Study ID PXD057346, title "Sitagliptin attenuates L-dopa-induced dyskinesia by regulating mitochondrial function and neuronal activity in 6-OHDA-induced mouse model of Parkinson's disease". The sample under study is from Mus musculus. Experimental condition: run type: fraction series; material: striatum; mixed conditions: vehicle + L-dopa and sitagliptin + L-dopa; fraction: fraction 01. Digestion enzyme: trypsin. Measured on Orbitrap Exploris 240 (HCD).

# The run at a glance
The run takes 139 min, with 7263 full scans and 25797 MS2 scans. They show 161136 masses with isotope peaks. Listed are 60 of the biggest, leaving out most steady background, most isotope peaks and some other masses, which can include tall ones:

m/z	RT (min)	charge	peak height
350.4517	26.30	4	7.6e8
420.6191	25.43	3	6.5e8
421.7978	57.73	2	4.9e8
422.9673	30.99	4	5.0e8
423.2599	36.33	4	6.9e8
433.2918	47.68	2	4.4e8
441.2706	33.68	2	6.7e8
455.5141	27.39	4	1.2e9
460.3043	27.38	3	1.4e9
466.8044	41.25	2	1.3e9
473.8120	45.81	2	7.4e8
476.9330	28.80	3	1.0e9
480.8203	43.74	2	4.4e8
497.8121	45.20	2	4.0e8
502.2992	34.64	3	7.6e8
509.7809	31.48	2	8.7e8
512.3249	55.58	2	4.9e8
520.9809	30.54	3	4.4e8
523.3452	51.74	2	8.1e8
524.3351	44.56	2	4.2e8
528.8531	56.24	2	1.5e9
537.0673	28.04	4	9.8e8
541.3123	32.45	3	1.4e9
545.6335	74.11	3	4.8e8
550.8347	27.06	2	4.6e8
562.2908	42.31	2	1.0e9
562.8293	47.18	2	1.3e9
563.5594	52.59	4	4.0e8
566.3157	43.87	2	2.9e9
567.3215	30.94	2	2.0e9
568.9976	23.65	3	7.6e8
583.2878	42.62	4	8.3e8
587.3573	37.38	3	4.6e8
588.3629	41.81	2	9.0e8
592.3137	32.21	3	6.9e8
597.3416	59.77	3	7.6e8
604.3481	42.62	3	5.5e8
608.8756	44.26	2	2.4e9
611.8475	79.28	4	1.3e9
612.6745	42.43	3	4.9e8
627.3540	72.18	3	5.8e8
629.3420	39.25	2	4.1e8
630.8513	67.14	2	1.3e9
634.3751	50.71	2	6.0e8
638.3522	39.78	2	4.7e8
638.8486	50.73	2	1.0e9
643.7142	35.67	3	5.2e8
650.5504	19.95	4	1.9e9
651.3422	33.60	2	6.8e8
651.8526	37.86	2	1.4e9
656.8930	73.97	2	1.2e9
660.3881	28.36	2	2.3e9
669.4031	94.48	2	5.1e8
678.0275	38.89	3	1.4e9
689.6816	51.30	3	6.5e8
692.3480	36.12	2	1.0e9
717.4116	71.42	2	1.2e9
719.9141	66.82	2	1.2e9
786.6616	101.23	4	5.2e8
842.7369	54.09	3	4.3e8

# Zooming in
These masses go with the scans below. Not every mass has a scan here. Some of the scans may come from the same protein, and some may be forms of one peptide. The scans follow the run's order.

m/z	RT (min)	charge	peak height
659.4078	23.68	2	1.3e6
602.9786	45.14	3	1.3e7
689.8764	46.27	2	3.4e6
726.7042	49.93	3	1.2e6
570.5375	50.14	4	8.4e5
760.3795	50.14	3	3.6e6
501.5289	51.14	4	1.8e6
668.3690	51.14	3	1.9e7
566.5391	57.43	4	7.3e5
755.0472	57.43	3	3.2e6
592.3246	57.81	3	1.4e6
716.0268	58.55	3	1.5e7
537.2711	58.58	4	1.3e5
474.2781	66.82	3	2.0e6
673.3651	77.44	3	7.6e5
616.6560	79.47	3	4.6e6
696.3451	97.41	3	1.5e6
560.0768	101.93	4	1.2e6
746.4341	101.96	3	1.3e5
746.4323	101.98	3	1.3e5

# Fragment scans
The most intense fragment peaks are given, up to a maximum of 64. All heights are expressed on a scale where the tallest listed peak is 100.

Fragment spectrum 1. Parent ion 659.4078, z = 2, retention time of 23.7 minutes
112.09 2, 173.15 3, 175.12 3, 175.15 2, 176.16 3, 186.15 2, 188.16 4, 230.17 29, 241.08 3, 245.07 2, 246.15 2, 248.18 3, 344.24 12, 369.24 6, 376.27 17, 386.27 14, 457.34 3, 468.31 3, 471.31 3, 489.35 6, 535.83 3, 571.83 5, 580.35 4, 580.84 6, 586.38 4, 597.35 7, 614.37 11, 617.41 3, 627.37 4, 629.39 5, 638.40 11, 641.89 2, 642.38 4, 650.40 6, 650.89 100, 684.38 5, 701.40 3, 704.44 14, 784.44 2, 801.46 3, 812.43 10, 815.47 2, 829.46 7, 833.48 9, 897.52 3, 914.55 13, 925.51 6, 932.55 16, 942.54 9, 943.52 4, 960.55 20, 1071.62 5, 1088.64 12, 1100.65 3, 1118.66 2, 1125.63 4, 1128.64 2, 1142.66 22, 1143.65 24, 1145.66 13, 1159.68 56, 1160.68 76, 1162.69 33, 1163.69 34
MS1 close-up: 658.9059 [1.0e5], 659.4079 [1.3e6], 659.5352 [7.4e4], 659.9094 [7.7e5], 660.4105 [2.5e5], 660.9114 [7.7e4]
ID: (+229.16)-RVESQLK(+229.16)
How sure: 99%
From: Aspartate aminotransferase, mitochondrial (Got2, P05202)
Annotated peaks: y1 = 376.27, y2 = 489.35, y3 = 617.41, y4 = 704.44, y5 = 833.48, y6 = 932.55, b1 = 386.27, b3 = 614.37, b4 = 701.40, b5 = 829.46, b6 = 942.54, y5-H2O = 815.47, b2-NH3 = 468.31, b3-NH3 = 597.35, b4-NH3 = 684.38, b5-NH3 = 812.43, b6-NH3 = 925.51, a2 = 457.34, a3 = 586.38, a5 = 801.46, a6 = 914.55, prec-H2O++ = 650.40, prec-NH3++ = 650.89, R-NH3 immonium = 112.09, intact tag = 230.17

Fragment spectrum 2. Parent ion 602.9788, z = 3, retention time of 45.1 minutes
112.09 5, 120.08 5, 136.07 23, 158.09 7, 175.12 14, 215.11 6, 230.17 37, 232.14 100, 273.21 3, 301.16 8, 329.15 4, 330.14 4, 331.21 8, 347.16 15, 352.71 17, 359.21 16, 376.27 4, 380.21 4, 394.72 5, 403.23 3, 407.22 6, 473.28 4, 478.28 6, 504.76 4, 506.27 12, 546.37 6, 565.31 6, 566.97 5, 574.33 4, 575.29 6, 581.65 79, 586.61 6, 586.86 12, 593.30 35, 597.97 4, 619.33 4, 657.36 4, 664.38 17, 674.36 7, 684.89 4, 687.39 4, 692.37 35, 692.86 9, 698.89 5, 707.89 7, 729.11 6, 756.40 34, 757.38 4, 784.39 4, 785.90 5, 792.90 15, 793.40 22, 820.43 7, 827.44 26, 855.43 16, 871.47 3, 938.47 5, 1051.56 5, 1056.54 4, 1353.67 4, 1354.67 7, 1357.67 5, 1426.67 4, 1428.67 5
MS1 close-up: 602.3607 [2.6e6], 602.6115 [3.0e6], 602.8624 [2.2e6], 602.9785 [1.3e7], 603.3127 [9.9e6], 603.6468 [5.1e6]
ID: (+229.16)-EFSVYM(+15.99)TK(+229.16)DGR
How sure: 99%
From: Aspartate aminotransferase, mitochondrial (Got2, P05202)
Annotated peaks: y1 = 175.12, y2 = 232.14, y3 = 347.16, y4++ = 352.71, y5++ = 403.23, b1 = 359.21, b2 = 506.27, b3 = 593.30, b4 = 692.37, b5 = 855.43, y1-NH3 = 158.09, y2-NH3 = 215.11, y3-H2O = 329.15, y3-NH3 = 330.14, y4-NH3 = 687.39, y5-NH3++ = 394.72, y7-CH4SO = 1051.56, b3-H2O = 575.29, b4-H2O = 674.36, b6-CH4SO = 938.47, a1 = 331.21, a2 = 478.28, a3 = 565.31, a4 = 664.38, a5 = 827.44, prec-CH4SO+++ = 581.65, int. K(+229.16)D = 473.28, int. TK(+229.16)D = 574.33, R-NH3 immonium = 112.09, F immonium = 120.08, Y immonium = 136.07, intact tag = 230.17

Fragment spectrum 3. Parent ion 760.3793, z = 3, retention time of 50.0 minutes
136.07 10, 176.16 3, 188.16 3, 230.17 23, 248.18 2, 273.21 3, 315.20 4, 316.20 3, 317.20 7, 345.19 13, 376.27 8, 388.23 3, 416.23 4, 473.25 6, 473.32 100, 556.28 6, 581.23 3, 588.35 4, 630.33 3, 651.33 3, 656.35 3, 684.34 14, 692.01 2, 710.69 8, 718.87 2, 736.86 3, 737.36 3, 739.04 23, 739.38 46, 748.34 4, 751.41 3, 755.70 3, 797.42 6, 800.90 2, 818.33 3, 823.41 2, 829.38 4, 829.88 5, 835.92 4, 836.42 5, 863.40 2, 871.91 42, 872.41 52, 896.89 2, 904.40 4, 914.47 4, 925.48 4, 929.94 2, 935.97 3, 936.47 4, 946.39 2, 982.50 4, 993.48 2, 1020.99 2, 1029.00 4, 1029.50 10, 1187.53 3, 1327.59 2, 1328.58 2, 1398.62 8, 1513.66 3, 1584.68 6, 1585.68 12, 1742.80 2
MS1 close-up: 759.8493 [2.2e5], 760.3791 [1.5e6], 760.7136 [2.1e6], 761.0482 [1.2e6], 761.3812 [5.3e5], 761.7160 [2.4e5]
ID: (+229.16)-DAGM(+15.99)QLQGYRYYDPK(+229.16)
How sure: 99%
From: Aspartate aminotransferase, mitochondrial (Got2, P05202)
Annotated peaks: y1 = 376.27, y2 = 473.32, y3 = 588.35, y4 = 751.41, y5 = 914.47, b1 = 345.19, b2 = 416.23, b3 = 473.25, b5 = 748.34, b4-CH4SO = 556.28, b5-CH4SO = 684.34, b6-CH4SO = 797.42, b7-CH4SO = 925.48, b8-CH4SO = 982.50, b13-CH4SO = 1742.80, a1 = 317.20, a2 = 388.23, prec-CH4SO+++ = 739.04, Y immonium = 136.07, intact tag = 230.17, prec-CH4SO+++ iso1 = 739.38

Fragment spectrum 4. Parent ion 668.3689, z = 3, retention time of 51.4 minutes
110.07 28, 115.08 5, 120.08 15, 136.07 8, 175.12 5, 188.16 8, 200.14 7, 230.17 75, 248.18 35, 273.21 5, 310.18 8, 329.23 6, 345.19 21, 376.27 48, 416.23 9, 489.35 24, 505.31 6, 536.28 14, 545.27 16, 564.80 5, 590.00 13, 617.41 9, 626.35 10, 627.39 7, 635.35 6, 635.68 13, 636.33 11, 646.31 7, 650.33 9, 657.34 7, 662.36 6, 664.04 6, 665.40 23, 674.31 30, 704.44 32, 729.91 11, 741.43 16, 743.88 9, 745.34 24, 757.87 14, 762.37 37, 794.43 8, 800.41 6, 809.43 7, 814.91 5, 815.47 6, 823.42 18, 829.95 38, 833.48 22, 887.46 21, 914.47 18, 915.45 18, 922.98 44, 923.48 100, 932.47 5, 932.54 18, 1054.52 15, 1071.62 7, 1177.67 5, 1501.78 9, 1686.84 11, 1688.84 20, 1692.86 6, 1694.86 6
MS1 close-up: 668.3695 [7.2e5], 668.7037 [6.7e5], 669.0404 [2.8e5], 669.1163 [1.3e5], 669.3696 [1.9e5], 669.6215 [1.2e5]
Relative to scan 1, the neutral mass is about 685.28 Da heavier. The peaks in common include that scan's y1, y2, y3, y4, y5 and y6.
ID: (+229.16)-DAEEAK(+42.01)RVESQLK(+229.16)
How sure: 90%
From: Aspartate aminotransferase, mitochondrial (Got2, P05202)
Annotated peaks: y1 = 376.27, y2 = 489.35, y3 = 617.41, y4 = 704.44, y5 = 833.48, y6 = 932.54, y9++ = 665.40, y10++ = 729.91, y11++ = 794.43, y12++ = 829.95, b1 = 345.19, b2 = 416.23, b3 = 545.27, b4 = 674.31, b5 = 745.34, b6 = 915.45, b7++ = 536.28, b9++ = 650.33, b11++ = 757.87, y5-H2O = 815.47, y7-NH3 = 1071.62, b7-NH3 = 1054.52, a4 = 646.31, prec-H2O+++ = 662.36, intact tag = 230.17

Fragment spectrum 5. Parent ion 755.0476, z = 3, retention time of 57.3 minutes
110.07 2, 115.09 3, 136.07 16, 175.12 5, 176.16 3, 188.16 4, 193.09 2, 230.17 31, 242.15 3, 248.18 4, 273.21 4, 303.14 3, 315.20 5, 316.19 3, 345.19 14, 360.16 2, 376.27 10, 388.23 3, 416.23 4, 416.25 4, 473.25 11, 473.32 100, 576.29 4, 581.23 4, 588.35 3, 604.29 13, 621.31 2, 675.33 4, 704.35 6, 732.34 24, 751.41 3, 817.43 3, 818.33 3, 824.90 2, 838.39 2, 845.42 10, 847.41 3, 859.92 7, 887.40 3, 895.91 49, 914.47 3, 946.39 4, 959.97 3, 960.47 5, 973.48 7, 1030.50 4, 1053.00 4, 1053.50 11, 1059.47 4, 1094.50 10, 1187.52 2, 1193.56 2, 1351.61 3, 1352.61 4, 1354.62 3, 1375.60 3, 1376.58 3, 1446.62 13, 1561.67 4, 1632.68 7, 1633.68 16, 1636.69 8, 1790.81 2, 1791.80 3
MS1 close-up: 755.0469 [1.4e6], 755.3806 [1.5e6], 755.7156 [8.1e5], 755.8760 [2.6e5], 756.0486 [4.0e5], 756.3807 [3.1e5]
Against scan 3, the neutral mass is about 16.00 Da lighter. Recurring here: that scan's b1, b2, b3, y1, y2, y3, y4 and y5. Moved by the same mass: that scan's b5 to 732.34.
ID: (+229.16)-DAGMQLQGYRYYDPK(+229.16)
How sure: 99%
From: Aspartate aminotransferase, mitochondrial (Got2, P05202)
Annotated peaks: y1 = 376.27, y2 = 473.32, y3 = 588.35, y4 = 751.41, y5 = 914.47, y14++ = 959.97, b1 = 345.19, b2 = 416.23, b3 = 473.25, b4 = 604.29, b5 = 732.34, b6 = 845.42, b7 = 973.48, b8 = 1030.50, b9 = 1193.56, b10++ = 675.33, b12++ = 838.39, b13 = 1790.81, b13++ = 895.91, b13-NH3++ = 887.40, a2 = 388.23, a4 = 576.29, a5 = 704.35, a6 = 817.43, int. QL = 242.15, Y immonium = 136.07, intact tag = 230.17, y14++ iso1 = 960.47, b13 iso1 = 1791.80

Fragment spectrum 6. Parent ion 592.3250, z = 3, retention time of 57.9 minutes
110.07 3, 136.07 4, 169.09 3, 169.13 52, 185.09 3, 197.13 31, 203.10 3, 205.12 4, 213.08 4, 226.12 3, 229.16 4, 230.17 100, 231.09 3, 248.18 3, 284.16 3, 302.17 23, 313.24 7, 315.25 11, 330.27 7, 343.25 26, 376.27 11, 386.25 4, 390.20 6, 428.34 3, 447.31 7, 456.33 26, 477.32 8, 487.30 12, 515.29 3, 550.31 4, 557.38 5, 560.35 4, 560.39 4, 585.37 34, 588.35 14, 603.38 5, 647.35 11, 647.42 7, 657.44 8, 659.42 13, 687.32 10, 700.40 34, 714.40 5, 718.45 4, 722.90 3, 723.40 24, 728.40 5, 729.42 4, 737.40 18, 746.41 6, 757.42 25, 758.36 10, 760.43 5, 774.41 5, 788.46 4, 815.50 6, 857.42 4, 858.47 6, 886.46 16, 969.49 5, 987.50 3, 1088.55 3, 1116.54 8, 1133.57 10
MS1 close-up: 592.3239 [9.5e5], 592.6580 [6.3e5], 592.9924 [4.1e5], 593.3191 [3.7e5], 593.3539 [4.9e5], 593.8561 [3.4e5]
ID: (+229.16)-IIEN(+0.98)GETEK(+229.16)PVS
How sure: 99%
From: Oligoribonuclease, mitochondrial (Rexo2, Q9D8S4)
Annotated peaks: y2 = 205.12, y3 = 302.17, y4 = 659.42, y5 = 788.46, b1 = 343.25, b2 = 456.33, b3 = 585.37, b4 = 700.40, b5 = 757.42, b6 = 886.46, b7 = 987.50, b8 = 1116.54, b9++ = 737.40, y3-H2O = 284.16, b7-H2O = 969.49, b9-H2O++ = 728.40, a1 = 315.25, a2 = 428.34, a3 = 557.38, a5 = 729.42, a8 = 1088.55, int. TEK(+229.16) = 588.35, intact tag = 230.17

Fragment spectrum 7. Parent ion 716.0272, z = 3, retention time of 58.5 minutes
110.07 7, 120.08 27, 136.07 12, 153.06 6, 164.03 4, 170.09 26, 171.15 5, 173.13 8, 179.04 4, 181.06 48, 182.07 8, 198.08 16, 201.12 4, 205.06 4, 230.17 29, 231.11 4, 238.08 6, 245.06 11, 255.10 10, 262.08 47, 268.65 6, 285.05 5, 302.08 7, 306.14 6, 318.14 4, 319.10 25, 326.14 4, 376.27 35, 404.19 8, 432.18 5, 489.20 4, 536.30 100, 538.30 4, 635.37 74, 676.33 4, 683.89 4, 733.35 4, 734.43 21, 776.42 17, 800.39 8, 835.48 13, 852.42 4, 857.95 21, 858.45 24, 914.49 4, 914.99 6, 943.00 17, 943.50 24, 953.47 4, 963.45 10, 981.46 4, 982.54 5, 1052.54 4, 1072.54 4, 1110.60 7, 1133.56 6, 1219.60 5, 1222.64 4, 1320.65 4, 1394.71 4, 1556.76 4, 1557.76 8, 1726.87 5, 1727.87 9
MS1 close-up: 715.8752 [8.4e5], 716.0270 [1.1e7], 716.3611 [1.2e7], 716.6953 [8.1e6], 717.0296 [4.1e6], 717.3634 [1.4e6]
ID: NM(+15.99)GLYGERVGAFTVVC(+57.02)K(+229.16)
How sure: 99%
From: Aspartate aminotransferase, mitochondrial (Got2, P05202)
Annotated peaks: y1 = 376.27, y2 = 536.30, y2++ = 268.65, y3 = 635.37, y4 = 734.43, y5 = 835.48, y6 = 982.54, y8 = 1110.60, y12++ = 776.42, y13++ = 857.95, y14++ = 914.49, y15++ = 943.00, b2 = 262.08, b3 = 319.10, b4 = 432.18, b2-CH4SO = 198.08, b2-NH3 = 245.06, b3-CH4SO = 255.10, b3-NH3 = 302.08, a4 = 404.19, int. TV-CO = 173.13, int. TV = 201.12, int. M(+15.99)G = 205.06, int. M(+15.99)GL = 318.14, F immonium = 120.08, Y immonium = 136.07, intact tag = 230.17, y13++ iso1 = 858.45, y14++ iso1 = 914.99, y15++ iso1 = 943.50

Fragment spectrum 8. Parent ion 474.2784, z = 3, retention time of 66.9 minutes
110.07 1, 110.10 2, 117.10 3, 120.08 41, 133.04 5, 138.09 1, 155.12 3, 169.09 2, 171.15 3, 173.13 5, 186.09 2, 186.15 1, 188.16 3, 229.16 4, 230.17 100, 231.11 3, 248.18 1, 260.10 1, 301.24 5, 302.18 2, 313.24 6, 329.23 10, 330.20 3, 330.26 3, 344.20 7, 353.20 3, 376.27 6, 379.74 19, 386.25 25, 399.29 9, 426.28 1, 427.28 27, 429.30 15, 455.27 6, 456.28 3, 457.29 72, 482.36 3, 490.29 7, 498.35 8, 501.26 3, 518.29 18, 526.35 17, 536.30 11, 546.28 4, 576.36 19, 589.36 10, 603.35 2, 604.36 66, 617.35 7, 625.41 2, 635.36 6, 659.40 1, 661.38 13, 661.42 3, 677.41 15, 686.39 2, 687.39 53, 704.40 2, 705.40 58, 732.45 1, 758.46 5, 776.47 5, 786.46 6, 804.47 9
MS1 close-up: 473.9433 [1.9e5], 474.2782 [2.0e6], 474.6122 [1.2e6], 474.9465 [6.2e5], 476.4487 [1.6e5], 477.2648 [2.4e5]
ID: unassigned

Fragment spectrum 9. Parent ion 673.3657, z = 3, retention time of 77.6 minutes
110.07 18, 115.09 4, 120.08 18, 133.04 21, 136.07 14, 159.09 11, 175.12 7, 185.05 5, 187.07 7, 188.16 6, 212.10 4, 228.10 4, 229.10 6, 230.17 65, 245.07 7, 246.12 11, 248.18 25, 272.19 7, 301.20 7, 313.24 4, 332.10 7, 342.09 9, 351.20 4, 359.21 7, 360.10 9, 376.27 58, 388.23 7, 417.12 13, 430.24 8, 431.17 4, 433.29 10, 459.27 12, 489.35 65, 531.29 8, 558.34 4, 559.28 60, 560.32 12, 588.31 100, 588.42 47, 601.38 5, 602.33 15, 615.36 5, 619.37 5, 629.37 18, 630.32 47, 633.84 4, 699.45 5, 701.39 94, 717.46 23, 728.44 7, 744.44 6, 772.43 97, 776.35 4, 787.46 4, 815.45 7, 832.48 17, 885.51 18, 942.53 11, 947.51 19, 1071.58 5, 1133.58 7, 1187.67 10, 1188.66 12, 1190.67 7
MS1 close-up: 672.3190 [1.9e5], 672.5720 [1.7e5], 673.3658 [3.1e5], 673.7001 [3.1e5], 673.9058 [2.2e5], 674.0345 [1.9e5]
ID: (+229.16)-ASAELALGEN(+0.98)N(+0.98)EVLK(+229.16)
How sure: 99%
From: Aspartate aminotransferase, mitochondrial (Got2, P05202)
Annotated peaks: y1 = 376.27, y2 = 489.35, y3 = 588.42, y4 = 717.46, y5 = 832.48, y6 = 947.51, y8 = 1133.58, b1 = 301.20, b2 = 388.23, b3 = 459.27, b4 = 588.31, b5 = 701.39, b6 = 772.43, b7 = 885.51, b8 = 942.53, b9 = 1071.58, y4-H2O = 699.45, y5-NH3 = 815.45, a4 = 560.32, a6 = 744.44, int. GE = 187.07, int. EN(+0.98) = 245.07, int. EN(+0.98)N(+0.98)-H2O = 342.09, int. EN(+0.98)N(+0.98) = 360.10, int. GEN(+0.98)N(+0.98) = 417.12, intact tag = 230.17

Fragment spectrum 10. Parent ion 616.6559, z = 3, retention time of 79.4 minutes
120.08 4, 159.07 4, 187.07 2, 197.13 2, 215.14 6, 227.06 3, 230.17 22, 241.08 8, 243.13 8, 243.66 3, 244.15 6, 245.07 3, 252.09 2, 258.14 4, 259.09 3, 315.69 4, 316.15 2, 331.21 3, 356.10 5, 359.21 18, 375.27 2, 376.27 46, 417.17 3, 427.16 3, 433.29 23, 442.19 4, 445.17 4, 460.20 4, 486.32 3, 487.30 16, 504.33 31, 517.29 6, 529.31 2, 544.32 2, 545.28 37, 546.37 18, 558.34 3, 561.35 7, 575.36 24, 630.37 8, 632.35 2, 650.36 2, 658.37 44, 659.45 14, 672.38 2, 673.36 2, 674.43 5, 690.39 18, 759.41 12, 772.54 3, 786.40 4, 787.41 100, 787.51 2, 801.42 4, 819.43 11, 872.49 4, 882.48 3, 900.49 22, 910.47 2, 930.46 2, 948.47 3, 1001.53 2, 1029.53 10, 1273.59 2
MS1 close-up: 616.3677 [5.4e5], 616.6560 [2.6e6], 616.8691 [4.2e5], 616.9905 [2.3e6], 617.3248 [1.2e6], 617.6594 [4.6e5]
ID: (+229.16)-EWLELEEDAQK(+229.16)
How sure: 99%
From: Striatin-interacting proteins 2 (Strip2, Q8C9H6)
Annotated peaks: y1 = 376.27, y2 = 504.33, y3 = 575.36, y4 = 690.39, y5 = 819.43, y6 = 948.47, b1 = 359.21, b2 = 545.28, b3 = 658.37, b4 = 787.41, b5 = 900.49, b6 = 1029.53, b8 = 1273.59, y2-H2O = 486.32, y2-NH3 = 487.30, y2-NH3++ = 244.15, y3-NH3 = 558.34, y4-H2O = 672.38, y4-NH3 = 673.36, y5-H2O = 801.42, y6-H2O = 930.46, b5-H2O = 882.48, a1 = 331.21, a2 = 517.29, a3 = 630.37, a4 = 759.41, a5 = 872.49, a6 = 1001.53, int. DA-CO = 159.07, int. DA = 187.07, int. LE-CO = 215.14, int. ED-H2O = 227.06, int. EE-H2O = 241.08, int. LE = 243.13, int. ED = 245.07, int. EE = 259.09, intact tag = 230.17

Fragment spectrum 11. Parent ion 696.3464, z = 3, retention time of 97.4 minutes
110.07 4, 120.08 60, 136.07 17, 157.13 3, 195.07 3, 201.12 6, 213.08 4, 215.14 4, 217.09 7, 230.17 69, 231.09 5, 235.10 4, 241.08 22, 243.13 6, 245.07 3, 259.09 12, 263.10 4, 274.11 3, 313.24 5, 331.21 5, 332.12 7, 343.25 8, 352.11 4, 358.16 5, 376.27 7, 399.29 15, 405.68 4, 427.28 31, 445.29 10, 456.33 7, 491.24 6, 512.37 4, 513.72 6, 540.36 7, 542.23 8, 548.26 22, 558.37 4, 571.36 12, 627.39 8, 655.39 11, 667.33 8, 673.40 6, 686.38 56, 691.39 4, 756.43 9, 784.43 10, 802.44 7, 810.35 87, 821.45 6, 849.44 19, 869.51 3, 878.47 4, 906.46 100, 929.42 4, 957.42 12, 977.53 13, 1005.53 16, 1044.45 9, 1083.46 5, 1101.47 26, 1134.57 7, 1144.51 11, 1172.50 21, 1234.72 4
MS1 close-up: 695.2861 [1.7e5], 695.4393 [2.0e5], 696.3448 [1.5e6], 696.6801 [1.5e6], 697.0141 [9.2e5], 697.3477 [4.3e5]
ID: (+229.16)-TC(+57.02)GFDFSGALEDIS(-18.01)K(+229.16)
How sure: 90%
From: Aspartate aminotransferase, mitochondrial (Got2, P05202)
Annotated peaks: y1 = 376.27, y2 = 445.29, y3 = 558.37, y4 = 673.40, y5 = 802.44, b1 = 331.21, b2 = 491.24, b3 = 548.26, b5 = 810.35, b6 = 957.42, b7 = 1044.45, b8 = 1101.47, b9 = 1172.50, y2-H2O = 427.28, y3-H2O = 540.36, y4-H2O = 655.39, y5-H2O = 784.43, b8-H2O = 1083.46, a6 = 929.42, a9 = 1144.51, int. LED = 358.16, F immonium = 120.08, intact tag = 230.17

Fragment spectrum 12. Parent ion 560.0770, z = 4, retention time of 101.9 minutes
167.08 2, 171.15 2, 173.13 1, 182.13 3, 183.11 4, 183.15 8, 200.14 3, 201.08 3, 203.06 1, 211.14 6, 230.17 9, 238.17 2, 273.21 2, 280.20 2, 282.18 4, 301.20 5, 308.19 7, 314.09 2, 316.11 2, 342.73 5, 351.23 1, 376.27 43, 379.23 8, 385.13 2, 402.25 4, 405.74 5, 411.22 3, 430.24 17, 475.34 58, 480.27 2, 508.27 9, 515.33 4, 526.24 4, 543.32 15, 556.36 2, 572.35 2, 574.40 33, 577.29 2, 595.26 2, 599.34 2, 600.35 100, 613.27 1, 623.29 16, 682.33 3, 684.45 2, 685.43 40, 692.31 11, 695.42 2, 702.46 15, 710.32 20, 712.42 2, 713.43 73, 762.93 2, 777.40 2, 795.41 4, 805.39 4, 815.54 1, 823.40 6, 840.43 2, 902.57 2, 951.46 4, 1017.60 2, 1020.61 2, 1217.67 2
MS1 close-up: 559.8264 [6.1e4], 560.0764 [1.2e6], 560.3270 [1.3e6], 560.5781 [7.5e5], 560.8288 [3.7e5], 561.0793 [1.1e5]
ID: (+229.16)-AELGLPPLAEDSIQVVK(+229.16)
How sure: 99%
From: Striatin-interacting proteins 2 (Strip2, Q8C9H6)
Annotated peaks: y1 = 376.27, y2 = 475.34, y2++ = 238.17, y3 = 574.40, y4 = 702.46, y5 = 815.54, y6 = 902.57, y7 = 1017.60, y9 = 1217.67, y12++ = 762.93, b1 = 301.20, b2 = 430.24, b3 = 543.32, b4 = 600.35, b5 = 713.43, b8 = 1020.61, y4-H2O = 684.45, y4-NH3 = 685.43, b5-H2O = 695.42, a1 = 273.21, a2 = 402.25, a3 = 515.33, a4 = 572.35, int. LP-CO = 183.15, int. AE = 201.08, int. DS = 203.06, int. LP = 211.14, int. PLA = 282.18, int. LPP = 308.19, int. AED = 316.11, int. PPLA = 379.23, int. PLAE = 411.22, int. PPLAE = 508.27, int. PLAED = 526.24, int. PLAEDS = 613.27, int. PPLAED = 623.29, intact tag = 230.17

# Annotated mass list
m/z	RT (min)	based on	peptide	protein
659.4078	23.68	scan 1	(+229.16)-RVESQLK(+229.16)	Got2
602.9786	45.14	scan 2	(+229.16)-EFSVYM(+15.99)TK(+229.16)DGR	Got2
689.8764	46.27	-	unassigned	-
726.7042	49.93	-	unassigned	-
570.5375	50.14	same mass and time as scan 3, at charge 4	(+229.16)-DAGM(+15.99)QLQGYRYYDPK(+229.16)	Got2
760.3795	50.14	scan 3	(+229.16)-DAGM(+15.99)QLQGYRYYDPK(+229.16)	Got2
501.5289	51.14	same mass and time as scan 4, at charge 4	(+229.16)-DAEEAK(+42.01)RVESQLK(+229.16)	Got2
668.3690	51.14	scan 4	(+229.16)-DAEEAK(+42.01)RVESQLK(+229.16)	Got2
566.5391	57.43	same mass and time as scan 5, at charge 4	(+229.16)-DAGMQLQGYRYYDPK(+229.16)	Got2
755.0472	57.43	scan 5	(+229.16)-DAGMQLQGYRYYDPK(+229.16)	Got2
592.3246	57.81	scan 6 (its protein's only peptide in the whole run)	(+229.16)-IIEN(+0.98)GETEK(+229.16)PVS	Rexo2 (rests on one peptide)
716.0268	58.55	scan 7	NM(+15.99)GLYGERVGAFTVVC(+57.02)K(+229.16)	Got2
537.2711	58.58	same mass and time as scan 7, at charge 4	NM(+15.99)GLYGERVGAFTVVC(+57.02)K(+229.16)	Got2
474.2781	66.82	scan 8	unassigned	-
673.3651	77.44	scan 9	(+229.16)-ASAELALGEN(+0.98)N(+0.98)EVLK(+229.16)	Got2
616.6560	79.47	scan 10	(+229.16)-EWLELEEDAQK(+229.16)	Strip2
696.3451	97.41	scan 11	(+229.16)-TC(+57.02)GFDFSGALEDIS(-18.01)K(+229.16)	Got2
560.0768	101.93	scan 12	(+229.16)-AELGLPPLAEDSIQVVK(+229.16)	Strip2
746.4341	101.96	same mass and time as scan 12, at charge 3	(+229.16)-AELGLPPLAEDSIQVVK(+229.16)	Strip2
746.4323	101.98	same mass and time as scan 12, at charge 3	(+229.16)-AELGLPPLAEDSIQVVK(+229.16)	Strip2

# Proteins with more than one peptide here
- Scans 1, 2, 3, 4, 5, 7, 9 and 11: 7 peptides of Aspartate aminotransferase, mitochondrial (Got2, P05202). These scans cover residues 108-122, 171-200, 280-309 and 397-407 of its 430 residues.
- Scans 10 and 12: 2 peptides of Striatin-interacting proteins 2 (Strip2, Q8C9H6). These scans cover residues 106-116 and 306-322 of its 844 residues.